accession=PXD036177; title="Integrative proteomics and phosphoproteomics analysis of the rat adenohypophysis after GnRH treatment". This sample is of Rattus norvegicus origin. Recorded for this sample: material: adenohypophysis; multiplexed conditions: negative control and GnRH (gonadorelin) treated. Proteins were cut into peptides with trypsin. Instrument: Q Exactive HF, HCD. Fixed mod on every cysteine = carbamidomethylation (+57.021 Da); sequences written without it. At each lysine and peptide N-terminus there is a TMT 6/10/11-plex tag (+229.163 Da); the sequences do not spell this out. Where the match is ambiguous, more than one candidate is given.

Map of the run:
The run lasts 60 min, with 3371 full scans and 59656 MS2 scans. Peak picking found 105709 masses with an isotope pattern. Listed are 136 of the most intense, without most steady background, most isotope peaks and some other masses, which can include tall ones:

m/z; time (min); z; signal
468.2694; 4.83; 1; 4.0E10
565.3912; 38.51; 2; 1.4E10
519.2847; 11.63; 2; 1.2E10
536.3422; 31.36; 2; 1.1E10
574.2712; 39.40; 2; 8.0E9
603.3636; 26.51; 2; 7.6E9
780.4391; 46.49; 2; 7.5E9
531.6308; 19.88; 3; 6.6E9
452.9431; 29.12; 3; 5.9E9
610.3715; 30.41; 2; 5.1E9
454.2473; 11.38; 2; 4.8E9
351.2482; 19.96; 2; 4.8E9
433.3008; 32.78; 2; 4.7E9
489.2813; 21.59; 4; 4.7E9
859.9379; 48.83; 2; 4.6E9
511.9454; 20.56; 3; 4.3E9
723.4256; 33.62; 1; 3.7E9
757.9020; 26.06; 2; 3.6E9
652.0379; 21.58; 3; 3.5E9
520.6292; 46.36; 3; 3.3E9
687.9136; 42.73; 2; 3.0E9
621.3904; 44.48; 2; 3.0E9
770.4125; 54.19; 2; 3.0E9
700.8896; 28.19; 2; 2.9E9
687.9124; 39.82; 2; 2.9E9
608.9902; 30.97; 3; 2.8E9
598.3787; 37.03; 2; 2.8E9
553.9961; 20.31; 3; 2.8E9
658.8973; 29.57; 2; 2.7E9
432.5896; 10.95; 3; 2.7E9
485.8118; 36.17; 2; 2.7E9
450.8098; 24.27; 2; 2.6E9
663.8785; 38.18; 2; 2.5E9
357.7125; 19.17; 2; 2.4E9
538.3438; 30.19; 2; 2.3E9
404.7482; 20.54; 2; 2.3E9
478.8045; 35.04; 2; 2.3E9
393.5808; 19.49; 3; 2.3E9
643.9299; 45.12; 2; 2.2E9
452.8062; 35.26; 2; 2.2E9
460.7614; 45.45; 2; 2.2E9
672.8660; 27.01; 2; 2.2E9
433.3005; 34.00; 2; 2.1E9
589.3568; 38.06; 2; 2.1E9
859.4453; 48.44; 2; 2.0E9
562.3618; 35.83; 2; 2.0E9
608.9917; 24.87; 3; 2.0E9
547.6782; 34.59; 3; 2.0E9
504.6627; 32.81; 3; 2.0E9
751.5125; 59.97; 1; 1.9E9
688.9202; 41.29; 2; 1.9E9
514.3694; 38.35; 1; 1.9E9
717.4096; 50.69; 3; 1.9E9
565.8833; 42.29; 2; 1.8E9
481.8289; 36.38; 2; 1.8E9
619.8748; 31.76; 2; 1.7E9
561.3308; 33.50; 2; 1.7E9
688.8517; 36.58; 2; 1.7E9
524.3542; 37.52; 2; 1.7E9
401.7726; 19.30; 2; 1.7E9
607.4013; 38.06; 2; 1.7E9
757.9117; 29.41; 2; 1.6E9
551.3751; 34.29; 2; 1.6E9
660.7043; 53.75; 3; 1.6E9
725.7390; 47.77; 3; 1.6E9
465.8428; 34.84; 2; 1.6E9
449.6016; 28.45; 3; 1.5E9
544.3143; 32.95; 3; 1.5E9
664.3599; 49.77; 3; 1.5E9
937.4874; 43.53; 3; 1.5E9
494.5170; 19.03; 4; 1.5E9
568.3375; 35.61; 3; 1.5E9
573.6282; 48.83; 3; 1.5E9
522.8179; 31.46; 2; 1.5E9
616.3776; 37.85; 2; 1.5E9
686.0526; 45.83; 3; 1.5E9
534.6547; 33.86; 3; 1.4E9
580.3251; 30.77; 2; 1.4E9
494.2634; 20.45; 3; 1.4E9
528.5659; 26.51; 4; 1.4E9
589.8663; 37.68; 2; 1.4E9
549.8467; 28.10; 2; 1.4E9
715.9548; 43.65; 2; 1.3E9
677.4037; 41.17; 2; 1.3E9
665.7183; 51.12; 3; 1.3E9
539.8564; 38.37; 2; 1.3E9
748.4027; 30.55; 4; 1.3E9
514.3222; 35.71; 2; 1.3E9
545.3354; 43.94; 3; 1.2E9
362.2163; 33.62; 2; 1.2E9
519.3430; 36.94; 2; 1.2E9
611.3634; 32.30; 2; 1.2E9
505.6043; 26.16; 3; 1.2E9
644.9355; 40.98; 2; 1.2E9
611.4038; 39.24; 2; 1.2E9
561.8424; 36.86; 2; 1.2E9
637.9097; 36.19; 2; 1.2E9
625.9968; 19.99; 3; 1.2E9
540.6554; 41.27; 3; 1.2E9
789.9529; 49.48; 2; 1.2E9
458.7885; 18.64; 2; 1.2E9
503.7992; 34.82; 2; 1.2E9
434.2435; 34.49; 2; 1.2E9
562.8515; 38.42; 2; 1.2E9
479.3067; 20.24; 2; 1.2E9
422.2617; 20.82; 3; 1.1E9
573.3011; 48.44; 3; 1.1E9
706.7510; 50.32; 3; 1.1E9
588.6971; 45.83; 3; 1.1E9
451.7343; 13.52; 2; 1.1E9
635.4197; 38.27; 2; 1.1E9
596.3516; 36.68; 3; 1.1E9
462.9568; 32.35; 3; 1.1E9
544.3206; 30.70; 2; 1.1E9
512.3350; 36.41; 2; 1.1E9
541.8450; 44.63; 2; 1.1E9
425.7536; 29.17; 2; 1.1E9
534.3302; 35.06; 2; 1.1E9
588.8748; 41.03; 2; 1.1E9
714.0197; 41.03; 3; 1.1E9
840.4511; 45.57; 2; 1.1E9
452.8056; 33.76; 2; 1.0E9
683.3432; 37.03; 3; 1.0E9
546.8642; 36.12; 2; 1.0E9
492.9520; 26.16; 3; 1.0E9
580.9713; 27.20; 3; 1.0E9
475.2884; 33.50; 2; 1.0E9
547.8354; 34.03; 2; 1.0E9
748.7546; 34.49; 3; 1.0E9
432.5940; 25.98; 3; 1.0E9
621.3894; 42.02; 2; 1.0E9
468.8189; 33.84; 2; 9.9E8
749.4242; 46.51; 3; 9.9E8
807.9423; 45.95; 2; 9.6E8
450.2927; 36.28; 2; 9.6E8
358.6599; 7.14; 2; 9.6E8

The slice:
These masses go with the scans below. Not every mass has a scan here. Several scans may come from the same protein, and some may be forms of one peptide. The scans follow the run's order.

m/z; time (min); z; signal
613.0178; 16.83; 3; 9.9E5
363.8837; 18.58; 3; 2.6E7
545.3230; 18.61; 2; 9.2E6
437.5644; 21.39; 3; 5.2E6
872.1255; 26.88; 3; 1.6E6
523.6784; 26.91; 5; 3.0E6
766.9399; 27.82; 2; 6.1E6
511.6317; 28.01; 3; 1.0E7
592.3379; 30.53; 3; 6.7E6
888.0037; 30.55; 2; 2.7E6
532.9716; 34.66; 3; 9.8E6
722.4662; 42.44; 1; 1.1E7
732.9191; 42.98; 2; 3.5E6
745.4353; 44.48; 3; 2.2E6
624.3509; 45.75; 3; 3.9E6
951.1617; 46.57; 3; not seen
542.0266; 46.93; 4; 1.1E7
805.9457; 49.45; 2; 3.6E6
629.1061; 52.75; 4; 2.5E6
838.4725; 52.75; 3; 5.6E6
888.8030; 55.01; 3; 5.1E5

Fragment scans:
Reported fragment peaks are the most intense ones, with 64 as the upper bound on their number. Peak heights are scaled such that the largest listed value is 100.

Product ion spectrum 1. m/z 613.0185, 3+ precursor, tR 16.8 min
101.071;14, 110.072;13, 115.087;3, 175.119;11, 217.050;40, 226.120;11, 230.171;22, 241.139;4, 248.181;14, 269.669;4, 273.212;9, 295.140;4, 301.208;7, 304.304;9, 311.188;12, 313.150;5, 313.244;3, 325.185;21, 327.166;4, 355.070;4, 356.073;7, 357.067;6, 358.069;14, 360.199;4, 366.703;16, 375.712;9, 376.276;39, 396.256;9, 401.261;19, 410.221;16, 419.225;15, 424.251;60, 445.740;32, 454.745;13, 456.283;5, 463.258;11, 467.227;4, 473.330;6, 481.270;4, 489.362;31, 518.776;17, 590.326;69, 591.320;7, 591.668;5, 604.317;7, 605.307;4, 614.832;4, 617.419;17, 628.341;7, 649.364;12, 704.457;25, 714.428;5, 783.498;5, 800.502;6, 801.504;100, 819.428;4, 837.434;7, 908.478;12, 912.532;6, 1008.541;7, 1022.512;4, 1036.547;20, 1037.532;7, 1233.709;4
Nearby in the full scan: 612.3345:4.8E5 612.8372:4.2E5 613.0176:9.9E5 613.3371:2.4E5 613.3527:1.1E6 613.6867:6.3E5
Proposed sequence: GHPQTSAQPSQLK, 0.99
Protein: Zinc finger protein 608 (Zfp608, D3ZNA1)
Matched peaks:
101.071;14 <imm. Q>, 110.072;13 <imm. H>, 115.087;3 <?>, 175.119;11 <?>, 217.050;40 <?>, 226.120;11 <internal PQ>, 230.171;22 <tag ion>, 241.139;4 <?>, 248.181;14 <?>, 269.669;4 <?>, 273.212;9 <?>, 295.140;4 <internal QPS-H2O>, 301.208;7 <?>, 304.304;9 <?>, 311.188;12 <?>, 313.150;5 <internal QPS>, 313.244;3 <?>, 325.185;21 <b4++>, 327.166;4 <internal PQT>, 355.070;4 <?>, 356.073;7 <?>, 357.067;6 <?>, 358.069;14 <?>, 360.199;4 <?>, 366.703;16 <b5-H2O++>, 375.712;9 <b5++>, 376.276;39 <y1>, 396.256;9 <a2>, 401.261;19 <y5++>, 410.221;16 <b6-H2O++>, 419.225;15 <b6++>, 424.251;60 <b2>, 445.740;32 <b7-H2O++>, 454.745;13 <b7++>, 456.283;5 <y6-H2O++>, 463.258;11 <?>, 467.227;4 <?>, 473.330;6 <?>, 481.270;4 <?>, 489.362;31 <y2>, 518.776;17 <b8++>, 590.326;69 <?>, 591.320;7 <?>, 591.668;5 <?>, 604.317;7 <?>, 605.307;4 <?>, 614.832;4 <?>, 617.419;17 <y3>, 628.341;7 <?>, 649.364;12 <b4>, 704.457;25 <y4>, 714.428;5 <?>, 783.498;5 <y5-H2O>, 800.502;6 <?>, 801.504;100 <y5>, 819.428;4 <b6-H2O>, 837.434;7 <b6>, 908.478;12 <b7>, 912.532;6 <y6-NH3>, 1008.541;7 <a8>, 1022.512;4 <?>, 1036.547;20 <b8>, 1037.532;7 <?>, 1233.709;4 <?>

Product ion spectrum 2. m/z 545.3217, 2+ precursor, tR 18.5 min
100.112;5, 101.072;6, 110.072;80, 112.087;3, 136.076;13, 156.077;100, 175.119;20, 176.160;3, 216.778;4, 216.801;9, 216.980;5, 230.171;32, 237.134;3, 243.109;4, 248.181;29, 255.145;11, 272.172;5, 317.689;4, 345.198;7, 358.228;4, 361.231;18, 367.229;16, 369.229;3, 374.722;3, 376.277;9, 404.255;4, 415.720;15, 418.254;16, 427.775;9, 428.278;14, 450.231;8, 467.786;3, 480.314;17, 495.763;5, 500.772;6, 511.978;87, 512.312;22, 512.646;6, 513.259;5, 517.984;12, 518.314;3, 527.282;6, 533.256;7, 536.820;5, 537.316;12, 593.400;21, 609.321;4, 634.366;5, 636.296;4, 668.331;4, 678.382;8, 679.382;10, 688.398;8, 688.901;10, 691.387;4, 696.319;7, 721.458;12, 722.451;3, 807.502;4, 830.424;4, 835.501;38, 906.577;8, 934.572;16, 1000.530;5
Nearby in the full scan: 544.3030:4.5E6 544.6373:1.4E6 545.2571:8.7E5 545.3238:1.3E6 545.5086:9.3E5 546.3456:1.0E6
Proposed sequence: HLLQNVH, 0.99
Protein: ERO1-like protein alpha (Ero1a, Q8R4A1)
Matched peaks:
100.112;5 <?>, 101.072;6 <imm. Q>, 110.072;80 <imm. H>, 112.087;3 <?>, 136.076;13 <?>, 156.077;100 <y1>, 175.119;20 <?>, 176.160;3 <?>, 216.778;4 <?>, 216.801;9 <?>, 216.980;5 <?>, 230.171;32 <tag ion>, 237.134;3 <y2-H2O>, 243.109;4 <internal QN>, 248.181;29 <?>, 255.145;11 <y2>, 272.172;5 <?>, 317.689;4 <?>, 345.198;7 <?>, 358.228;4 <?>, 361.231;18 <b4++>, 367.229;16 <b1>, 369.229;3 <?>, 374.722;3 <?>, 376.277;9 <?>, 404.255;4 <?>, 415.720;15 <?>, 418.254;16 <b5++>, 427.775;9 <?>, 428.278;14 <?>, 450.231;8 <?>, 467.786;3 <b6++>, 480.314;17 <b2>, 495.763;5 <?>, 500.772;6 <?>, 511.978;87 <?>, 512.312;22 <?>, 512.646;6 <?>, 513.259;5 <?>, 517.984;12 <?>, 518.314;3 <?>, 527.282;6 <?>, 533.256;7 <?>, 536.820;5 <?>, 537.316;12 <?>, 593.400;21 <b3>, 609.321;4 <?>, 634.366;5 <?>, 636.296;4 <?>, 668.331;4 <?>, 678.382;8 <?>, 679.382;10 <?>, 688.398;8 <?>, 688.901;10 <?>, 691.387;4 <?>, 696.319;7 <?>, 721.458;12 <b4>, 722.451;3 <?>, 807.502;4 <a5>, 830.424;4 <?>, 835.501;38 <b5>, 906.577;8 <a6>, 934.572;16 <b6>, 1000.530;5 <?>

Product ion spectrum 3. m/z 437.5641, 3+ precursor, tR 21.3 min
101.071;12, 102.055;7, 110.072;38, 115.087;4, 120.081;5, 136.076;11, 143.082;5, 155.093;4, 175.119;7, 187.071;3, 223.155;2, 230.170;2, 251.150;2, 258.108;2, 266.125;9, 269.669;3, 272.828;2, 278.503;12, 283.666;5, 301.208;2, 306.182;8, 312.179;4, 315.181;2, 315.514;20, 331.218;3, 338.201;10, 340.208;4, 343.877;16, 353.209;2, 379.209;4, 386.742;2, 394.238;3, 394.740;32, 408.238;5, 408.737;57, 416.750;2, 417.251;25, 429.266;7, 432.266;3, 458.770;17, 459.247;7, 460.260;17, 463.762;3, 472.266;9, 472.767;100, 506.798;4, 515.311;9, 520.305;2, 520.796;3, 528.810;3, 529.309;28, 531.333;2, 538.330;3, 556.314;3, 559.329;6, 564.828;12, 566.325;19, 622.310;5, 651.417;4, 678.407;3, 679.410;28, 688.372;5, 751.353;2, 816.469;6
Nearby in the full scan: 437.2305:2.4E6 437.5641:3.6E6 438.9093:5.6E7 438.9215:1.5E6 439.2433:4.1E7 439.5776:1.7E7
Proposed sequence: TEVEYFHR as its M+1 isotope, 0.95
Protein: Vacuolar protein sorting 13 homolog A (Vps13a, A0A8I6A4A2)
Matched peaks:
101.071;12 <?>, 102.055;7 <imm. E>, 110.072;38 <imm. H>, 115.087;4 <?>, 120.081;5 <imm. F>, 136.076;11 <imm. Y>, 143.082;5 <?>, 155.093;4 <?>, 175.119;7 <y1>, 187.071;3 <?>, 223.155;2 <?>, 230.170;2 <tag ion>, 251.150;2 <?>, 258.108;2 <?>, 266.125;9 <?>, 269.669;3 <?>, 272.828;2 <?>, 278.503;12 <?>, 283.666;5 <?>, 301.208;2 <?>, 306.182;8 <?>, 312.179;4 <y2>, 315.181;2 <?>, 315.514;20 <?>, 331.218;3 <b1>, 338.201;10 <?>, 340.208;4 <?>, 343.877;16 <?>, 353.209;2 <?>, 379.209;4 <?>, 386.742;2 <?>, 394.238;3 <?>, 394.740;32 <?>, 408.238;5 <?>, 408.737;57 <?>, 416.750;2 <?>, 417.251;25 <?>, 429.266;7 <?>, 432.266;3 <a2>, 458.770;17 <?>, 459.247;7 <y3>, 460.260;17 <b2>, 463.762;3 <?>, 472.266;9 <?>, 472.767;100 <?>, 506.798;4 <?>, 515.311;9 <?>, 520.305;2 <?>, 520.796;3 <?>, 528.810;3 <?>, 529.309;28 <?>, 531.333;2 <a3>, 538.330;3 <?>, 556.314;3 <?>, 559.329;6 <b3>, 564.828;12 <?>, 566.325;19 <?>, 622.310;5 <y4>, 651.417;4 <?>, 678.407;3 <?>, 679.410;28 <?>, 688.372;5 <b4>, 751.353;2 <y5>, 816.469;6 <?>

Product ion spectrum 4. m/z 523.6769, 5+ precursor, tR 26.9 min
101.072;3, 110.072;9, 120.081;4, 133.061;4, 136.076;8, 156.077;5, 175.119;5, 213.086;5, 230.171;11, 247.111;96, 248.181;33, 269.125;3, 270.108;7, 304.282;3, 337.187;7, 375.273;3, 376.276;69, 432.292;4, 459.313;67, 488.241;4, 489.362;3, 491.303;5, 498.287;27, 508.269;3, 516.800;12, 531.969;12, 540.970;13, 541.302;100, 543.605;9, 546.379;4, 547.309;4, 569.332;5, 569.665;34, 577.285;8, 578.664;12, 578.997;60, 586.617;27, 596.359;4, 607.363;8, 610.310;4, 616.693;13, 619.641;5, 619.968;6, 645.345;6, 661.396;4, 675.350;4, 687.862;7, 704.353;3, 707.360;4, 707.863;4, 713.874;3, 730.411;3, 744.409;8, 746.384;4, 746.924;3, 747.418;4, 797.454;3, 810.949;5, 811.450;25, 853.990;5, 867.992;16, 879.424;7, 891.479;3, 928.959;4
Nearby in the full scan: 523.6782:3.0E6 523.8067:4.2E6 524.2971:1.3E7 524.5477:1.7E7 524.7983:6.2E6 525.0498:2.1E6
Proposed sequence: DCAVKPCHSDEVPDGIK, 0.99
Protein: ERO1-like protein alpha (Ero1a, Q8R4A1)
Matched peaks:
101.072;3 <?>, 110.072;9 <imm. H>, 120.081;4 <?>, 133.061;4 <?>, 136.076;8 <?>, 156.077;5 <?>, 175.119;5 <?>, 213.086;5 <?>, 230.171;11 <tag ion>, 247.111;96 <?>, 248.181;33 <?>, 269.125;3 <?>, 270.108;7 <?>, 304.282;3 <?>, 337.187;7 <?>, 375.273;3 <?>, 376.276;69 <y1>, 432.292;4 <?>, 459.313;67 <?>, 488.241;4 <?>, 489.362;3 <y2>, 491.303;5 <?>, 498.287;27 <?>, 508.269;3 <?>, 516.800;12 <b5++>, 531.969;12 <?>, 540.970;13 <?>, 541.302;100 <?>, 543.605;9 <b10+++>, 546.379;4 <y3>, 547.309;4 <?>, 569.332;5 <?>, 569.665;34 <?>, 577.285;8 <?>, 578.664;12 <?>, 578.997;60 <?>, 586.617;27 <b11+++>, 596.359;4 <?>, 607.363;8 <?>, 610.310;4 <?>, 616.693;13 <?>, 619.641;5 <b12+++>, 619.968;6 <?>, 645.345;6 <b7++>, 661.396;4 <?>, 675.350;4 <?>, 687.862;7 <?>, 704.353;3 <?>, 707.360;4 <?>, 707.863;4 <?>, 713.874;3 <b8++>, 730.411;3 <?>, 744.409;8 <?>, 746.384;4 <?>, 746.924;3 <?>, 747.418;4 <?>, 797.454;3 <?>, 810.949;5 <?>, 811.450;25 <?>, 853.990;5 <?>, 867.992;16 <?>, 879.424;7 <b11++>, 891.479;3 <?>, 928.959;4 <b12++>

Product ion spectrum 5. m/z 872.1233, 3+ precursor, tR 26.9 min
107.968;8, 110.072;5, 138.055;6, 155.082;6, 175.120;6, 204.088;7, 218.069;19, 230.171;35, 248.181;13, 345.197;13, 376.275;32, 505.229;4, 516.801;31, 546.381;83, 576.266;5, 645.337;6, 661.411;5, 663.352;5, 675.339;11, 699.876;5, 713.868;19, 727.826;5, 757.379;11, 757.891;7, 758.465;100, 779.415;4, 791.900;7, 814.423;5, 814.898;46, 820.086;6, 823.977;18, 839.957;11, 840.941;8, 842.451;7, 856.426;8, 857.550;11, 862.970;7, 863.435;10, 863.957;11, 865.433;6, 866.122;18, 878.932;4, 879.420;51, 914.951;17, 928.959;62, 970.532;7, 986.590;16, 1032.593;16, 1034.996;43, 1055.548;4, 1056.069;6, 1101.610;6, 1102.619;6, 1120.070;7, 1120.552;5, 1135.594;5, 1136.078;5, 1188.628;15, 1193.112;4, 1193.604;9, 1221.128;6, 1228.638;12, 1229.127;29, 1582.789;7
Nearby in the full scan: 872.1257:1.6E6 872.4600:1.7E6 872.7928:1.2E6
The same neutral mass as scan 4, at another charge and at about the same time. The peaks in common include that scan's b5++, b7++, b8++, b11++, b12++, y1 and y3.
Proposed sequence: DCAVKPCHSDEVPDGIK, 0.99
Protein: ERO1-like protein alpha (Ero1a, Q8R4A1)
Matched peaks:
107.968;8 <?>, 110.072;5 <imm. H>, 138.055;6 <?>, 155.082;6 <?>, 175.120;6 <?>, 204.088;7 <?>, 218.069;19 <?>, 230.171;35 <tag ion>, 248.181;13 <?>, 345.197;13 <b1>, 376.275;32 <y1>, 505.229;4 <b2>, 516.801;31 <b5++>, 546.381;83 <y3>, 576.266;5 <b3>, 645.337;6 <b7++>, 661.411;5 <y4>, 663.352;5 <y10++>, 675.339;11 <b4>, 699.876;5 <?>, 713.868;19 <b8++>, 727.826;5 <?>, 757.379;11 <b9++>, 757.891;7 <?>, 758.465;100 <y5>, 779.415;4 <?>, 791.900;7 <y12++>, 814.423;5 <?>, 814.898;46 <b10++>, 820.086;6 <?>, 823.977;18 <?>, 839.957;11 <?>, 840.941;8 <?>, 842.451;7 <?>, 856.426;8 <?>, 857.550;11 <?>, 862.970;7 <?>, 863.435;10 <?>, 863.957;11 <?>, 865.433;6 <?>, 866.122;18 <precursor-H2O+++>, 878.932;4 <?>, 879.420;51 <b11++>, 914.951;17 <?>, 928.959;62 <b12++>, 970.532;7 <y13++>, 986.590;16 <y7>, 1032.593;16 <b5>, 1034.996;43 <b14++>, 1055.548;4 <?>, 1056.069;6 <?>, 1101.610;6 <y8>, 1102.619;6 <y8 iso1>, 1120.070;7 <b16++>, 1120.552;5 <?>, 1135.594;5 <y16++>, 1136.078;5 <?>, 1188.628;15 <y9>, 1193.112;4 <?>, 1193.604;9 <?>, 1221.128;6 <?>, 1228.638;12 <?>, 1229.127;29 <?>, 1582.789;7 <y12>

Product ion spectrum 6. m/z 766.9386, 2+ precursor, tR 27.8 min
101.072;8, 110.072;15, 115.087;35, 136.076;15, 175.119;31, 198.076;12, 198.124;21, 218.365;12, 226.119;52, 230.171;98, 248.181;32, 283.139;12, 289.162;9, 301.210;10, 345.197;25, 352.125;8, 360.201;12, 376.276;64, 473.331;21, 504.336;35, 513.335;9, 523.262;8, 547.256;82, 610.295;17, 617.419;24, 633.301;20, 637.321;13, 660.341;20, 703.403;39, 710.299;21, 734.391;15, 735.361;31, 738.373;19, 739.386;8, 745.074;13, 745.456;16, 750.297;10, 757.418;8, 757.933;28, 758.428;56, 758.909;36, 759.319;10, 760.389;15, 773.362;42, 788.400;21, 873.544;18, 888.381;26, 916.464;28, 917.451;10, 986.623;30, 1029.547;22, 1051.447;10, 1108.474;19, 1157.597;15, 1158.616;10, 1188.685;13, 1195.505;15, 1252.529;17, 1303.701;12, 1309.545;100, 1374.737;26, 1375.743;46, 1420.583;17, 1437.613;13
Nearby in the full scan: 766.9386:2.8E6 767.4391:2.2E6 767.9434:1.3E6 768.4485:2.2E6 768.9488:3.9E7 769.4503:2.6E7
Proposed sequence: DSDIQQLQK, 0.99
Protein: Mediator of RNA polymerase II transcription subunit 4 (Med4, Q561Q8)
Matched peaks:
101.072;8 <imm. Q>, 110.072;15 <?>, 115.087;35 <?>, 136.076;15 <?>, 175.119;31 <?>, 198.076;12 <?>, 198.124;21 <?>, 218.365;12 <?>, 226.119;52 <?>, 230.171;98 <tag ion>, 248.181;32 <?>, 283.139;12 <?>, 289.162;9 <?>, 301.210;10 <?>, 345.197;25 <b1>, 352.125;8 <?>, 360.201;12 <?>, 376.276;64 <y1>, 473.331;21 <?>, 504.336;35 <y2>, 513.335;9 <?>, 523.262;8 <?>, 547.256;82 <b3>, 610.295;17 <?>, 617.419;24 <y3>, 633.301;20 <?>, 637.321;13 <?>, 660.341;20 <b4>, 703.403;39 <?>, 710.299;21 <?>, 734.391;15 <?>, 735.361;31 <?>, 738.373;19 <?>, 739.386;8 <?>, 745.074;13 <?>, 745.456;16 <?>, 750.297;10 <?>, 757.418;8 <?>, 757.933;28 <precursor-H2O++>, 758.428;56 <precursor-NH3++>, 758.909;36 <?>, 759.319;10 <?>, 760.389;15 <?>, 773.362;42 <?>, 788.400;21 <b5>, 873.544;18 <y5>, 888.381;26 <?>, 916.464;28 <b6>, 917.451;10 <?>, 986.623;30 <y6>, 1029.547;22 <b7>, 1051.447;10 <?>, 1108.474;19 <?>, 1157.597;15 <b8>, 1158.616;10 <?>, 1188.685;13 <y8>, 1195.505;15 <?>, 1252.529;17 <?>, 1303.701;12 <?>, 1309.545;100 <?>, 1374.737;26 <?>, 1375.743;46 <?>, 1420.583;17 <?>, 1437.613;13 <?>

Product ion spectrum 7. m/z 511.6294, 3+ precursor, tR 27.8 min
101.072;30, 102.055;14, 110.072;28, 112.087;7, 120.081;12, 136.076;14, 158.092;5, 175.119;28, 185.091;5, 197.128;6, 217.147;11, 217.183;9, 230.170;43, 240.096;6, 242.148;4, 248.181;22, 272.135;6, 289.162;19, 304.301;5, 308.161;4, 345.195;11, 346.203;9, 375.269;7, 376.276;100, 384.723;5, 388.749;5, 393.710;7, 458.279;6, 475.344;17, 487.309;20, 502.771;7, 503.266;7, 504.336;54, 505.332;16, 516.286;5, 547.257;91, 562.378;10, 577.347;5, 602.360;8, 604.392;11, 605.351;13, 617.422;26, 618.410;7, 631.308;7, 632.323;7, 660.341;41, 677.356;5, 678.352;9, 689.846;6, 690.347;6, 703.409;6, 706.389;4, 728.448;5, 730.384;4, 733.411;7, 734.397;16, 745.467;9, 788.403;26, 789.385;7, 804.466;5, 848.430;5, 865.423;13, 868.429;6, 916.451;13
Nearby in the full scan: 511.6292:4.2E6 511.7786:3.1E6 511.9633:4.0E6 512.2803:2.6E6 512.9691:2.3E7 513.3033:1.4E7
The same neutral mass as scan 6, at another charge and at about the same time. Recurring here: scan 6's b1, b3, b4, b5, b6, y1, y2 and y3.
Proposed sequence: DSDIQQLQK, 0.99
Protein: Mediator of RNA polymerase II transcription subunit 4 (Med4, Q561Q8)
Matched peaks:
101.072;30 <imm. Q>, 102.055;14 <?>, 110.072;28 <?>, 112.087;7 <?>, 120.081;12 <?>, 136.076;14 <?>, 158.092;5 <?>, 175.119;28 <?>, 185.091;5 <?>, 197.128;6 <?>, 217.147;11 <?>, 217.183;9 <?>, 230.170;43 <tag ion>, 240.096;6 <?>, 242.148;4 <internal IQ>, 248.181;22 <?>, 272.135;6 <?>, 289.162;19 <?>, 304.301;5 <?>, 308.161;4 <?>, 345.195;11 <b1>, 346.203;9 <?>, 375.269;7 <?>, 376.276;100 <y1>, 384.723;5 <?>, 388.749;5 <?>, 393.710;7 <?>, 458.279;6 <?>, 475.344;17 <?>, 487.309;20 <y2-NH3>, 502.771;7 <?>, 503.266;7 <?>, 504.336;54 <y2>, 505.332;16 <?>, 516.286;5 <?>, 547.257;91 <b3>, 562.378;10 <?>, 577.347;5 <?>, 602.360;8 <?>, 604.392;11 <?>, 605.351;13 <?>, 617.422;26 <y3>, 618.410;7 <?>, 631.308;7 <?>, 632.323;7 <?>, 660.341;41 <b4>, 677.356;5 <?>, 678.352;9 <?>, 689.846;6 <?>, 690.347;6 <?>, 703.409;6 <?>, 706.389;4 <?>, 728.448;5 <y4-NH3>, 730.384;4 <?>, 733.411;7 <?>, 734.397;16 <?>, 745.467;9 <y4>, 788.403;26 <b5>, 789.385;7 <?>, 804.466;5 <?>, 848.430;5 <?>, 865.423;13 <?>, 868.429;6 <?>, 916.451;13 <b6>

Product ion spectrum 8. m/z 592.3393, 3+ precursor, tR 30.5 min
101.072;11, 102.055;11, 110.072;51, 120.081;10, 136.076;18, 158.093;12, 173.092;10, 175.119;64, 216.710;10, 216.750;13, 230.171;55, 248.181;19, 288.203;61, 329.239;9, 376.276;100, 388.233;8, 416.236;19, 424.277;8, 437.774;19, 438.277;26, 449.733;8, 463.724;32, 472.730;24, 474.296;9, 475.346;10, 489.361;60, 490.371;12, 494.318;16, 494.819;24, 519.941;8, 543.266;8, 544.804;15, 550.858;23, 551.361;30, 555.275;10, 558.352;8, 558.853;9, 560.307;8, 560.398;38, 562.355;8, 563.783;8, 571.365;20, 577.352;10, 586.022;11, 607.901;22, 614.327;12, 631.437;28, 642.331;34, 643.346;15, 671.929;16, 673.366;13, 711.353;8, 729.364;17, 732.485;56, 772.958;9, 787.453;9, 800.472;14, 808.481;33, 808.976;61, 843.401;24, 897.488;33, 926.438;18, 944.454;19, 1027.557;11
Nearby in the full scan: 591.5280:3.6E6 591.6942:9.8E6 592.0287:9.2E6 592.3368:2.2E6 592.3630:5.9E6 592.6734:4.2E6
Proposed sequence: GEPESNTVTAAIK, 0.99
Protein: Vacuolar protein sorting 13 homolog A (Vps13a, A0A8I6A4A2)
Matched peaks:
101.072;11 <?>, 102.055;11 <imm. E>, 110.072;51 <?>, 120.081;10 <?>, 136.076;18 <?>, 158.093;12 <?>, 173.092;10 <?>, 175.119;64 <?>, 216.710;10 <?>, 216.750;13 <?>, 230.171;55 <tag ion>, 248.181;19 <?>, 288.203;61 <?>, 329.239;9 <?>, 376.276;100 <y1>, 388.233;8 <?>, 416.236;19 <b2>, 424.277;8 <?>, 437.774;19 <?>, 438.277;26 <?>, 449.733;8 <?>, 463.724;32 <?>, 472.730;24 <?>, 474.296;9 <?>, 475.346;10 <?>, 489.361;60 <y2>, 490.371;12 <?>, 494.318;16 <?>, 494.819;24 <?>, 519.941;8 <?>, 543.266;8 <?>, 544.804;15 <?>, 550.858;23 <?>, 551.361;30 <?>, 555.275;10 <?>, 558.352;8 <?>, 558.853;9 <?>, 560.307;8 <?>, 560.398;38 <y3>, 562.355;8 <?>, 563.783;8 <?>, 571.365;20 <?>, 577.352;10 <?>, 586.022;11 <?>, 607.901;22 <?>, 614.327;12 <?>, 631.437;28 <y4>, 642.331;34 <b4>, 643.346;15 <?>, 671.929;16 <?>, 673.366;13 <?>, 711.353;8 <b5-H2O>, 729.364;17 <b5>, 732.485;56 <y5>, 772.958;9 <?>, 787.453;9 <?>, 800.472;14 <?>, 808.481;33 <?>, 808.976;61 <?>, 843.401;24 <b6>, 897.488;33 <?>, 926.438;18 <b7-H2O>, 944.454;19 <b7>, 1027.557;11 <?>

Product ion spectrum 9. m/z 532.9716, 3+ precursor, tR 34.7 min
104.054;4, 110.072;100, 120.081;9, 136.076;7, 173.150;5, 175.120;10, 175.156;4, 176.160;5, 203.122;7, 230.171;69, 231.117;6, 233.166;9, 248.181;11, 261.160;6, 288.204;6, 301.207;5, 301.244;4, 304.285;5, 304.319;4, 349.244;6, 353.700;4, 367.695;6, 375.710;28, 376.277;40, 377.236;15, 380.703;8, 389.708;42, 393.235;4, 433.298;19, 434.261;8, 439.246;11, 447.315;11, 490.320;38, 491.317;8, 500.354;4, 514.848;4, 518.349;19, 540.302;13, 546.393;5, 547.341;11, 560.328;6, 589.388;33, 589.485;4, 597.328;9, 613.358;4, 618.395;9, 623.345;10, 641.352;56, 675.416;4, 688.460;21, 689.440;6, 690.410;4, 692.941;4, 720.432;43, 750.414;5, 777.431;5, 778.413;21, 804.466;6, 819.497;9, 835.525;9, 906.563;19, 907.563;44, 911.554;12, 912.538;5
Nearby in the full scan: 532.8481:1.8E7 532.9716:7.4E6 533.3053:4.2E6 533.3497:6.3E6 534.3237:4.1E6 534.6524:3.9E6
Proposed sequence: YFTHVMVNK, 0.99
Protein: Vacuolar protein sorting 13 homolog A (Vps13a, A0A8I6A4A2)
Matched peaks:
104.054;4 <imm. M>, 110.072;100 <imm. H>, 120.081;9 <imm. F>, 136.076;7 <imm. Y>, 173.150;5 <?>, 175.120;10 <?>, 175.156;4 <?>, 176.160;5 <?>, 203.122;7 <internal VM-CO>, 230.171;69 <tag ion>, 231.117;6 <internal VM>, 233.166;9 <?>, 248.181;11 <?>, 261.160;6 <?>, 288.204;6 <?>, 301.207;5 <?>, 301.244;4 <?>, 304.285;5 <?>, 304.319;4 <?>, 349.244;6 <?>, 353.700;4 <?>, 367.695;6 <?>, 375.710;28 <?>, 376.277;40 <y1>, 377.236;15 <?>, 380.703;8 <b4-H2O++>, 389.708;42 <b4++>, 393.235;4 <b1>, 433.298;19 <?>, 434.261;8 <?>, 439.246;11 <b5++>, 447.315;11 <?>, 490.320;38 <y2>, 491.317;8 <?>, 500.354;4 <?>, 514.848;4 <?>, 518.349;19 <?>, 540.302;13 <b2>, 546.393;5 <?>, 547.341;11 <?>, 560.328;6 <?>, 589.388;33 <y3>, 589.485;4 <?>, 597.328;9 <?>, 613.358;4 <a3>, 618.395;9 <?>, 623.345;10 <b3-H2O>, 641.352;56 <b3>, 675.416;4 <?>, 688.460;21 <?>, 689.440;6 <?>, 690.410;4 <?>, 692.941;4 <?>, 720.432;43 <y4>, 750.414;5 <a4>, 777.431;5 <?>, 778.413;21 <b4>, 804.466;6 <?>, 819.497;9 <y5>, 835.525;9 <?>, 906.563;19 <?>, 907.563;44 <?>, 911.554;12 <?>, 912.538;5 <?>

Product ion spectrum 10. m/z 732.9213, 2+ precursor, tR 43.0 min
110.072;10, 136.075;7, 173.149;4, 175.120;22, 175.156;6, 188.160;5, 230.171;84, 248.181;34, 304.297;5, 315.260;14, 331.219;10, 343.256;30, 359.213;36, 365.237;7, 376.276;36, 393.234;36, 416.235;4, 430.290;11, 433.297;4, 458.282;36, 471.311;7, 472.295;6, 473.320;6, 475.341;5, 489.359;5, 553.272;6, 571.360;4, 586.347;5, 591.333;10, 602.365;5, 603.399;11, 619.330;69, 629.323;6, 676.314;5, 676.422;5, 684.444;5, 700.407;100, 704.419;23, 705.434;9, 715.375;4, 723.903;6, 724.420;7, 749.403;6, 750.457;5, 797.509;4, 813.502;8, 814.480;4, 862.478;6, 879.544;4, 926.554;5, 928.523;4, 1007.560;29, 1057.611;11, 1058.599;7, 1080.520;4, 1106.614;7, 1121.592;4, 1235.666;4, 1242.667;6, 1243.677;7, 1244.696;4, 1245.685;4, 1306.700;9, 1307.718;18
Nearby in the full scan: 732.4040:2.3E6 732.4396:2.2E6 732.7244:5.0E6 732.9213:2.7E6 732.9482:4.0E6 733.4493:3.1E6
Proposed sequence: EVPCFNIK, 0.99
Protein: Vacuolar protein sorting 13 homolog A (Vps13a, A0A8I6A4A2)
Matched peaks:
110.072;10 <?>, 136.075;7 <?>, 173.149;4 <?>, 175.120;22 <?>, 175.156;6 <?>, 188.160;5 <?>, 230.171;84 <tag ion>, 248.181;34 <?>, 304.297;5 <?>, 315.260;14 <?>, 331.219;10 <a1>, 343.256;30 <?>, 359.213;36 <b1>, 365.237;7 <?>, 376.276;36 <y1>, 393.234;36 <?>, 416.235;4 <?>, 430.290;11 <a2>, 433.297;4 <?>, 458.282;36 <b2>, 471.311;7 <?>, 472.295;6 <?>, 473.320;6 <?>, 475.341;5 <?>, 489.359;5 <y2>, 553.272;6 <?>, 571.360;4 <?>, 586.347;5 <?>, 591.333;10 <?>, 602.365;5 <?>, 603.399;11 <y3>, 619.330;69 <?>, 629.323;6 <?>, 676.314;5 <?>, 676.422;5 <?>, 684.444;5 <?>, 700.407;100 <?>, 704.419;23 <?>, 705.434;9 <?>, 715.375;4 <b4>, 723.903;6 <precursor-H2O++>, 724.420;7 <?>, 749.403;6 <?>, 750.457;5 <y4>, 797.509;4 <?>, 813.502;8 <?>, 814.480;4 <?>, 862.478;6 <?>, 879.544;4 <?>, 926.554;5 <?>, 928.523;4 <?>, 1007.560;29 <y6>, 1057.611;11 <?>, 1058.599;7 <?>, 1080.520;4 <?>, 1106.614;7 <y7>, 1121.592;4 <?>, 1235.666;4 <?>, 1242.667;6 <?>, 1243.677;7 <?>, 1244.696;4 <?>, 1245.685;4 <?>, 1306.700;9 <?>, 1307.718;18 <?>

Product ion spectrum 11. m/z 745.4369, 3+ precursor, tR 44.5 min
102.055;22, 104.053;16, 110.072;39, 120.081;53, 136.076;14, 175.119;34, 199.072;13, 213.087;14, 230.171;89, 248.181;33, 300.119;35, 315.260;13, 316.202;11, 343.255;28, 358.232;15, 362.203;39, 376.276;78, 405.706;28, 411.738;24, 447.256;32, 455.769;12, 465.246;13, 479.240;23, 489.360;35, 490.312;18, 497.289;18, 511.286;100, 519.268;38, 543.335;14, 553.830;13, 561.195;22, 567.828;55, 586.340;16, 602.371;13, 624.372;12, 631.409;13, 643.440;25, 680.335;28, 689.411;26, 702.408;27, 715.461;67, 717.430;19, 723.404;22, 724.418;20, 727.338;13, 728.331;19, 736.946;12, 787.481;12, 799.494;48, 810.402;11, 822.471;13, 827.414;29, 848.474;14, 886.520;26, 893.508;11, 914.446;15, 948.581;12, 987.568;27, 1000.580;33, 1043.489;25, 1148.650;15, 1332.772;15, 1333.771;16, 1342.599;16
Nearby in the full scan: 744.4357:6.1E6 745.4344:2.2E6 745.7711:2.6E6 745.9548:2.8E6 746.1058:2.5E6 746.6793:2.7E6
Proposed sequence: QVEHVAQLLTGNPELK, 0.99
Protein: m7GpppX diphosphatase (Dcps, Q8K4F7)
Matched peaks:
102.055;22 <imm. E>, 104.053;16 <?>, 110.072;39 <imm. H>, 120.081;53 <?>, 136.076;14 <?>, 175.119;34 <?>, 199.072;13 <?>, 213.087;14 <?>, 230.171;89 <tag ion>, 248.181;33 <?>, 300.119;35 <?>, 315.260;13 <?>, 316.202;11 <?>, 343.255;28 <?>, 358.232;15 <b1>, 362.203;39 <b4++>, 376.276;78 <y1>, 405.706;28 <?>, 411.738;24 <b5++>, 447.256;32 <b6++>, 455.769;12 <?>, 465.246;13 <internal VEHV>, 479.240;23 <?>, 489.360;35 <y2>, 490.312;18 <?>, 497.289;18 <?>, 511.286;100 <b7++>, 519.268;38 <?>, 543.335;14 <?>, 553.830;13 <?>, 561.195;22 <?>, 567.828;55 <b8++>, 586.340;16 <b3>, 602.371;13 <?>, 624.372;12 <b9++>, 631.409;13 <?>, 643.440;25 <?>, 680.335;28 <?>, 689.411;26 <?>, 702.408;27 <?>, 715.461;67 <y4>, 717.430;19 <?>, 723.404;22 <b4>, 724.418;20 <?>, 727.338;13 <?>, 728.331;19 <?>, 736.946;12 <?>, 787.481;12 <?>, 799.494;48 <?>, 810.402;11 <?>, 822.471;13 <b5>, 827.414;29 <?>, 848.474;14 <?>, 886.520;26 <y6>, 893.508;11 <b6>, 914.446;15 <?>, 948.581;12 <?>, 987.568;27 <y7>, 1000.580;33 <?>, 1043.489;25 <?>, 1148.650;15 <?>, 1332.772;15 <?>, 1333.771;16 <?>, 1342.599;16 <?>

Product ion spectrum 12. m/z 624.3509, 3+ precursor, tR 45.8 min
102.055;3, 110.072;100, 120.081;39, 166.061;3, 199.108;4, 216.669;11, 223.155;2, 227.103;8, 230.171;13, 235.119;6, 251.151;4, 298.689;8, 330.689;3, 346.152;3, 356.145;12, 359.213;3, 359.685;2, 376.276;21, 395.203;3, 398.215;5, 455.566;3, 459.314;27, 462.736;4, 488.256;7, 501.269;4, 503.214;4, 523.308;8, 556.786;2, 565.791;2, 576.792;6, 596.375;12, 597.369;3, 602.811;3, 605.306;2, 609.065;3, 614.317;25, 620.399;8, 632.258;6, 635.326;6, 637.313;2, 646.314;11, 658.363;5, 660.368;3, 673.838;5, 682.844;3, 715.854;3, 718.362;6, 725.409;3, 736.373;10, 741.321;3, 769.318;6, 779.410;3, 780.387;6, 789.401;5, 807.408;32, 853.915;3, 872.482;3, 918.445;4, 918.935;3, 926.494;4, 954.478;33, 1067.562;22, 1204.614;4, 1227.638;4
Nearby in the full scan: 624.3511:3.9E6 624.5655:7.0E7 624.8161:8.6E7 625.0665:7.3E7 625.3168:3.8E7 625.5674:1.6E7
Proposed sequence: EN(deam)ALHELDVPFK, 0.50
Protein: Vacuolar protein sorting 13 homolog A (Vps13a, A0A8I6A4A2), if the peptide is right
Matched peaks:
102.055;3 <imm. E>, 110.072;100 <imm. H>, 120.081;39 <imm. F>, 166.061;3 <?>, 199.108;4 <?>, 216.669;11 <?>, 223.155;2 <?>, 227.103;8 <?>, 230.171;13 <tag ion>, 235.119;6 <?>, 251.151;4 <?>, 298.689;8 <?>, 330.689;3 <?>, 346.152;3 <?>, 356.145;12 <?>, 359.213;3 <b1>, 359.685;2 <?>, 376.276;21 <y1>, 395.203;3 <?>, 398.215;5 <b5++>, 455.566;3 <?>, 459.314;27 <?>, 462.736;4 <b6++>, 488.256;7 <?>, 501.269;4 <?>, 503.214;4 <?>, 523.308;8 <?>, 556.786;2 <?>, 565.791;2 <?>, 576.792;6 <b8++>, 596.375;12 <?>, 597.369;3 <?>, 602.811;3 <?>, 605.306;2 <?>, 609.065;3 <?>, 614.317;25 <?>, 620.399;8 <y3>, 632.258;6 <?>, 635.326;6 <?>, 637.313;2 <?>, 646.314;11 <?>, 658.363;5 <b4>, 660.368;3 <?>, 673.838;5 <?>, 682.844;3 <?>, 715.854;3 <?>, 718.362;6 <?>, 725.409;3 <?>, 736.373;10 <?>, 741.321;3 <?>, 769.318;6 <?>, 779.410;3 <?>, 780.387;6 <?>, 789.401;5 <?>, 807.408;32 <?>, 853.915;3 <?>, 872.482;3 <?>, 918.445;4 <?>, 918.935;3 <?>, 926.494;4 <?>, 954.478;33 <?>, 1067.562;22 <?>, 1204.614;4 <?>, 1227.638;4 <?>

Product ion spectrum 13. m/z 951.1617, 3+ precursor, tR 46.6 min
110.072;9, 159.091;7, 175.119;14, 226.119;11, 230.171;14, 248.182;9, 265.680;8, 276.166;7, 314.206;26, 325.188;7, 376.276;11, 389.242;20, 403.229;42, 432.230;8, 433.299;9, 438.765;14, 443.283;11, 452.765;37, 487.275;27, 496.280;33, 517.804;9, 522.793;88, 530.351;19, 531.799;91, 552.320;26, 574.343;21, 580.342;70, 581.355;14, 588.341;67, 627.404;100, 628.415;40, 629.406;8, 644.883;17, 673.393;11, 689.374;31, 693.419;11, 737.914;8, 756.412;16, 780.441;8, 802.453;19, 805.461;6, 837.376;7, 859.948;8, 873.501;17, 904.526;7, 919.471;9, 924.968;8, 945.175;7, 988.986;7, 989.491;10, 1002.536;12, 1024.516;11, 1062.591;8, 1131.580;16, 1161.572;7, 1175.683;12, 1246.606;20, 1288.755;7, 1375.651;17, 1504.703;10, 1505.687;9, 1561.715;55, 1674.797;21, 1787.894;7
Proposed sequence: SDPVQYNQSSLSEIEDSLPPGK as its M+3 isotope, 0.90
Protein: Vacuolar protein sorting 13 homolog A (Vps13a, A0A8I6A4A2)
Matched peaks:
110.072;9 <?>, 159.091;7 <?>, 175.119;14 <?>, 226.119;11 <?>, 230.171;14 <tag ion>, 248.182;9 <?>, 265.680;8 <y3++>, 276.166;7 <?>, 314.206;26 <y4++>, 325.188;7 <?>, 376.276;11 <y1>, 389.242;20 <?>, 403.229;42 <?>, 432.230;8 <b2>, 433.299;9 <y2>, 438.765;14 <?>, 443.283;11 <?>, 452.765;37 <?>, 487.275;27 <?>, 496.280;33 <?>, 517.804;9 <?>, 522.793;88 <?>, 530.351;19 <y3>, 531.799;91 <?>, 552.320;26 <?>, 574.343;21 <?>, 580.342;70 <?>, 581.355;14 <?>, 588.341;67 <?>, 627.404;100 <y4>, 628.415;40 <?>, 629.406;8 <?>, 644.883;17 <?>, 673.393;11 <?>, 689.374;31 <?>, 693.419;11 <?>, 737.914;8 <?>, 756.412;16 <b5>, 780.441;8 <?>, 802.453;19 <?>, 805.461;6 <?>, 837.376;7 <?>, 859.948;8 <?>, 873.501;17 <?>, 904.526;7 <?>, 919.471;9 <b6>, 924.968;8 <?>, 945.175;7 <?>, 988.986;7 <?>, 989.491;10 <?>, 1002.536;12 <?>, 1024.516;11 <?>, 1062.591;8 <?>, 1131.580;16 <?>, 1161.572;7 <b8>, 1175.683;12 <?>, 1246.606;20 <?>, 1288.755;7 <?>, 1375.651;17 <?>, 1504.703;10 <?>, 1505.687;9 <?>, 1561.715;55 <?>, 1674.797;21 <?>, 1787.894;7 <?>

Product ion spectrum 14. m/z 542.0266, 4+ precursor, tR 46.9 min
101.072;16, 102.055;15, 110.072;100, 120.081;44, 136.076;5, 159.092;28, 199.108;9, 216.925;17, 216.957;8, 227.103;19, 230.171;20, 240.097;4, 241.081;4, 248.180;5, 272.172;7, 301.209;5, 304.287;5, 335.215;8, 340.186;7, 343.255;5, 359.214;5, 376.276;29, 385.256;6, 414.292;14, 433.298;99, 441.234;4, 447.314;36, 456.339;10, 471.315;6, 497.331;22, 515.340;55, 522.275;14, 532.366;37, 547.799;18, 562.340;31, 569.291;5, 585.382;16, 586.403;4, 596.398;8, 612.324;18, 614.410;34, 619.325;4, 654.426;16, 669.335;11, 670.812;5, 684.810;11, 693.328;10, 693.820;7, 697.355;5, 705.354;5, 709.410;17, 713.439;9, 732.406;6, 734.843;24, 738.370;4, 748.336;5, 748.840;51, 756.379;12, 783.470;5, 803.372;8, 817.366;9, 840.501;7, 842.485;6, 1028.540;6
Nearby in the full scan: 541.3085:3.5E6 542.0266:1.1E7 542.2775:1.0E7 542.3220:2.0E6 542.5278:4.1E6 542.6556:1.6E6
Proposed sequence: EYFSWEGAFQHVGK + a sodium ion in place of a proton (+21.982 Da) (site open), 0.90
Protein: Elongation factor 1-gamma (Eef1g, Q68FR6)
Matched peaks:
101.072;16 <imm. Q>, 102.055;15 <imm. E>, 110.072;100 <imm. H>, 120.081;44 <imm. F>, 136.076;5 <imm. Y>, 159.092;28 <imm. W>, 199.108;9 <?>, 216.925;17 <?>, 216.957;8 <?>, 227.103;19 <?>, 230.171;20 <tag ion>, 240.097;4 <?>, 241.081;4 <?>, 248.180;5 <?>, 272.172;7 <?>, 301.209;5 <?>, 304.287;5 <?>, 335.215;8 <y4++>, 340.186;7 <?>, 343.255;5 <?>, 359.214;5 <b1>, 376.276;29 <y1>, 385.256;6 <?>, 414.292;14 <?>, 433.298;99 <y2>, 441.234;4 <?>, 447.314;36 <?>, 456.339;10 <?>, 471.315;6 <?>, 497.331;22 <?>, 515.340;55 <y3-NH3>, 522.275;14 <b2>, 532.366;37 <y3>, 547.799;18 <?>, 562.340;31 <?>, 569.291;5 <?>, 585.382;16 <?>, 586.403;4 <?>, 596.398;8 <?>, 612.324;18 <y9++>, 614.410;34 <?>, 619.325;4 <?>, 654.426;16 <?>, 669.335;11 <?>, 670.812;5 <?>, 684.810;11 <?>, 693.328;10 <?>, 693.820;7 <?>, 697.355;5 <?>, 705.354;5 <y10++>, 709.410;17 <?>, 713.439;9 <?>, 732.406;6 <?>, 734.843;24 <?>, 738.370;4 <b4-H2O>, 748.336;5 <?>, 748.840;51 <?>, 756.379;12 <b4>, 783.470;5 <?>, 803.372;8 <?>, 817.366;9 <b11++>, 840.501;7 <?>, 842.485;6 <?>, 1028.540;6 <?>

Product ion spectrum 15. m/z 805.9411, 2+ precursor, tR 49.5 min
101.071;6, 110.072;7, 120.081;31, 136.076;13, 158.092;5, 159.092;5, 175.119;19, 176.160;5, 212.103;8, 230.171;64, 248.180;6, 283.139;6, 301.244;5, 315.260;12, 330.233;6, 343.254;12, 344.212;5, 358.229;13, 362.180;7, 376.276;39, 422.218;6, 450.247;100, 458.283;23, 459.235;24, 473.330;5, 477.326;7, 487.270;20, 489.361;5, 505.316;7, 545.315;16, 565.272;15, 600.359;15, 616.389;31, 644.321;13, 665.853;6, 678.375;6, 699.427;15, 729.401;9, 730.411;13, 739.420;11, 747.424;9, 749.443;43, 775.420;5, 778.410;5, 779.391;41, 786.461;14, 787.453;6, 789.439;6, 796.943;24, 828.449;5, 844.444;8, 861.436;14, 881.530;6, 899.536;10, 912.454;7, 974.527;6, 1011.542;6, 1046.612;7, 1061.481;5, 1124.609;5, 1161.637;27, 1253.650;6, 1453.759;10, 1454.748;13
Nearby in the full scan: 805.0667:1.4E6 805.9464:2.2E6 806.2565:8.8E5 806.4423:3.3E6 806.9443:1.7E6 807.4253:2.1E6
Proposed sequence: QEIVSLFN(deam)AFGR, 0.99
Protein: ERO1-like protein alpha (Ero1a, Q8R4A1)
Matched peaks:
101.071;6 <imm. Q>, 110.072;7 <?>, 120.081;31 <imm. F>, 136.076;13 <?>, 158.092;5 <y1-NH3>, 159.092;5 <?>, 175.119;19 <y1>, 176.160;5 <?>, 212.103;8 <?>, 230.171;64 <tag ion>, 248.180;6 <?>, 283.139;6 <?>, 301.244;5 <?>, 315.260;12 <?>, 330.233;6 <a1>, 343.254;12 <?>, 344.212;5 <?>, 358.229;13 <b1>, 362.180;7 <y3-NH3>, 376.276;39 <?>, 422.218;6 <?>, 450.247;100 <y4>, 458.283;23 <?>, 459.235;24 <?>, 473.330;5 <?>, 477.326;7 <?>, 487.270;20 <b2>, 489.361;5 <?>, 505.316;7 <?>, 545.315;16 <?>, 565.272;15 <y5>, 600.359;15 <b3>, 616.389;31 <?>, 644.321;13 <?>, 665.853;6 <?>, 678.375;6 <?>, 699.427;15 <b4>, 729.401;9 <?>, 730.411;13 <?>, 739.420;11 <?>, 747.424;9 <?>, 749.443;43 <?>, 775.420;5 <?>, 778.410;5 <?>, 779.391;41 <?>, 786.461;14 <b5>, 787.453;6 <?>, 789.439;6 <?>, 796.943;24 <precursor-H2O++>, 828.449;5 <?>, 844.444;8 <?>, 861.436;14 <?>, 881.530;6 <b6-H2O>, 899.536;10 <b6>, 912.454;7 <y8>, 974.527;6 <?>, 1011.542;6 <y9>, 1046.612;7 <b7>, 1061.481;5 <?>, 1124.609;5 <y10>, 1161.637;27 <b8>, 1253.650;6 <y11>, 1453.759;10 <?>, 1454.748;13 <?>

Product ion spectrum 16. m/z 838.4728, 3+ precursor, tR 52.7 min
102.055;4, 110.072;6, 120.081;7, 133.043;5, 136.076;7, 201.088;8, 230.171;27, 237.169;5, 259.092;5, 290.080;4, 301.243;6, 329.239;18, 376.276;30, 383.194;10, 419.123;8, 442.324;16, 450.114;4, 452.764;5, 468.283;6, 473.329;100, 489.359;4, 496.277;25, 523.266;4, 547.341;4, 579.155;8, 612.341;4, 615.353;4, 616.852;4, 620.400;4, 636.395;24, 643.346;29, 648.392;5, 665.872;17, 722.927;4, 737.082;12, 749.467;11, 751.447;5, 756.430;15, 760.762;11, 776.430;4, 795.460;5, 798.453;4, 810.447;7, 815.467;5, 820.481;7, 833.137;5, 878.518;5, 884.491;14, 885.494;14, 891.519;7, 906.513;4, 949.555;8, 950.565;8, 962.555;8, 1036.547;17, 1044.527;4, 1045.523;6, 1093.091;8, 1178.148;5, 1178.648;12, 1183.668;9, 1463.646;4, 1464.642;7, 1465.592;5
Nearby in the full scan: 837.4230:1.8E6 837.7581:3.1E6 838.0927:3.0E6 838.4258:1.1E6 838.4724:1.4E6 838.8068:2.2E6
Proposed sequence: VLPFFERPDFQLFTGNK, 0.99
Protein: ERO1-like protein alpha (Ero1a, Q8R4A1)
Matched peaks:
102.055;4 <imm. E>, 110.072;6 <?>, 120.081;7 <imm. F>, 133.043;5 <?>, 136.076;7 <?>, 201.088;8 <?>, 230.171;27 <tag ion>, 237.169;5 <?>, 259.092;5 <?>, 290.080;4 <?>, 301.243;6 <a1>, 329.239;18 <b1>, 376.276;30 <y1>, 383.194;10 <?>, 419.123;8 <?>, 442.324;16 <b2>, 450.114;4 <?>, 452.764;5 <?>, 468.283;6 <?>, 473.329;100 <?>, 489.359;4 <?>, 496.277;25 <?>, 523.266;4 <?>, 547.341;4 <y3>, 579.155;8 <?>, 612.341;4 <?>, 615.353;4 <?>, 616.852;4 <?>, 620.400;4 <?>, 636.395;24 <?>, 643.346;29 <?>, 648.392;5 <y4>, 665.872;17 <b9++>, 722.927;4 <?>, 737.082;12 <?>, 749.467;11 <?>, 751.447;5 <?>, 756.430;15 <?>, 760.762;11 <?>, 776.430;4 <y11++>, 795.460;5 <y5>, 798.453;4 <?>, 810.447;7 <?>, 815.467;5 <?>, 820.481;7 <?>, 833.137;5 <?>, 878.518;5 <?>, 884.491;14 <?>, 885.494;14 <?>, 891.519;7 <y6-NH3>, 906.513;4 <?>, 949.555;8 <?>, 950.565;8 <?>, 962.555;8 <b6>, 1036.547;17 <y15++>, 1044.527;4 <?>, 1045.523;6 <?>, 1093.091;8 <y16++>, 1178.148;5 <?>, 1178.648;12 <?>, 1183.668;9 <y8>, 1463.646;4 <?>, 1464.642;7 <?>, 1465.592;5 <?>

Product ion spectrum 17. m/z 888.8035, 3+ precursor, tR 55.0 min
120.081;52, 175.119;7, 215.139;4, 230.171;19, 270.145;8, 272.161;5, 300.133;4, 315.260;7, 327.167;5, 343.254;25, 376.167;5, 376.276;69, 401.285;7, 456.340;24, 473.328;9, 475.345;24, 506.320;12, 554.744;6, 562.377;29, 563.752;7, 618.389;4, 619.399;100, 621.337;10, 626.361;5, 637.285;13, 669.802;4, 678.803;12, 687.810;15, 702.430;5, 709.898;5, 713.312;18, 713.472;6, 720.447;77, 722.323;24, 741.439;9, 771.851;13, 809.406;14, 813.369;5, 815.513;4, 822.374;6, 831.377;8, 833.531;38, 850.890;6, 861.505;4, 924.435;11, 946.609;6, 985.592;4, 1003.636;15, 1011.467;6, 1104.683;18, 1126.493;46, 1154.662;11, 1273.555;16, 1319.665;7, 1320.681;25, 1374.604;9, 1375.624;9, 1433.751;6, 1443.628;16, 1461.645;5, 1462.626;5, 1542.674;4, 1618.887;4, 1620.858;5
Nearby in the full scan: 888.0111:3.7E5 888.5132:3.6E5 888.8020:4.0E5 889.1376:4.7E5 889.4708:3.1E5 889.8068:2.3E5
Proposed sequence: YLDGMDSDFTSVTGLLTGSVK, 0.98
Protein: BET1-like protein (Bet1l, O35152)
Matched peaks:
120.081;52 <imm. F>, 175.119;7 <?>, 215.139;4 <internal LT>, 230.171;19 <tag ion>, 270.145;8 <?>, 272.161;5 <internal TGL>, 300.133;4 <?>, 315.260;7 <?>, 327.167;5 <?>, 343.254;25 <?>, 376.167;5 <?>, 376.276;69 <y1>, 401.285;7 <?>, 456.340;24 <?>, 473.328;9 <?>, 475.345;24 <y2>, 506.320;12 <b2>, 554.744;6 <?>, 562.377;29 <y3>, 563.752;7 <?>, 618.389;4 <?>, 619.399;100 <y4>, 621.337;10 <?>, 626.361;5 <?>, 637.285;13 <?>, 669.802;4 <?>, 678.803;12 <?>, 687.810;15 <?>, 702.430;5 <y5-H2O>, 709.898;5 <?>, 713.312;18 <?>, 713.472;6 <?>, 720.447;77 <y5>, 722.323;24 <?>, 741.439;9 <?>, 771.851;13 <?>, 809.406;14 <b5>, 813.369;5 <?>, 815.513;4 <y6-H2O>, 822.374;6 <?>, 831.377;8 <?>, 833.531;38 <y6>, 850.890;6 <?>, 861.505;4 <?>, 924.435;11 <b6>, 946.609;6 <y7>, 985.592;4 <?>, 1003.636;15 <y8>, 1011.467;6 <b7>, 1104.683;18 <y9>, 1126.493;46 <b8>, 1154.662;11 <?>, 1273.555;16 <b9>, 1319.665;7 <?>, 1320.681;25 <?>, 1374.604;9 <b10>, 1375.624;9 <?>, 1433.751;6 <?>, 1443.628;16 <b11-H2O>, 1461.645;5 <b11>, 1462.626;5 <?>, 1542.674;4 <?>, 1618.887;4 <?>, 1620.858;5 <?>

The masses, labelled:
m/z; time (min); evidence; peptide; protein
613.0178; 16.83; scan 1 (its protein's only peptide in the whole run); GHPQTSAQPSQLK; Zfp608 (rests on one peptide)
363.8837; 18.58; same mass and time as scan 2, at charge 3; HLLQNVH; Ero1a
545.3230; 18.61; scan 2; HLLQNVH; Ero1a
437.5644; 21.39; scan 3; TEVEYFHR as its M+1 isotope; Vps13a
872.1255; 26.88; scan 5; DCAVKPCHSDEVPDGIK; Ero1a
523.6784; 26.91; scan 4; DCAVKPCHSDEVPDGIK; Ero1a
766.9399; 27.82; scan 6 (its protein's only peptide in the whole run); DSDIQQLQK; Med4 (rests on one peptide)
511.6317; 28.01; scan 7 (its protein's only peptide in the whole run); DSDIQQLQK; Med4 (rests on one peptide)
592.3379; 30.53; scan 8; GEPESNTVTAAIK; Vps13a
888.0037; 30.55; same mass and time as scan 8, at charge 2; GEPESNTVTAAIK; Vps13a
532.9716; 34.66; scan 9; YFTHVMVNK; Vps13a
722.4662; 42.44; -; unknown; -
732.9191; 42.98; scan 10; EVPCFNIK; Vps13a
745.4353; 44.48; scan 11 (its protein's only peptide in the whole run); QVEHVAQLLTGNPELK; Dcps (rests on one peptide)
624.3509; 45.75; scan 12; EN(deam)ALHELDVPFK (uncertain); Vps13a, if the peptide is right
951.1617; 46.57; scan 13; SDPVQYNQSSLSEIEDSLPPGK as its M+3 isotope; Vps13a
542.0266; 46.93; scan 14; EYFSWEGAFQHVGK with a sodium ion in place of a proton (+21.982 Da); the site is not settled; Eef1g
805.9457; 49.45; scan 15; QEIVSLFN(deam)AFGR; Ero1a
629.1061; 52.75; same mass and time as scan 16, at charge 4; VLPFFERPDFQLFTGNK; Ero1a
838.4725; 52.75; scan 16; VLPFFERPDFQLFTGNK; Ero1a
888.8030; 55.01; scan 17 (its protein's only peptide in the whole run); YLDGMDSDFTSVTGLLTGSVK; Bet1l (rests on one peptide)

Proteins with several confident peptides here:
- Scans 2, 4, 5, 15 and 16: 4 peptides of ERO1-like protein alpha (Ero1a, Q8R4A1). These scans cover residues 98-114, 314-330, 434-445 and 458-464 of its 464 residues.
- Scans 3, 8, 9, 10 and 13: 5 peptides of Vacuolar protein sorting 13 homolog A (Vps13a, A0A8I6A4A2). These scans cover residues 1302-1309, 1582-1594, 2415-2436, 2729-2736 and 3068-3076 of its 3167 residues. Scan 12 may belong here too.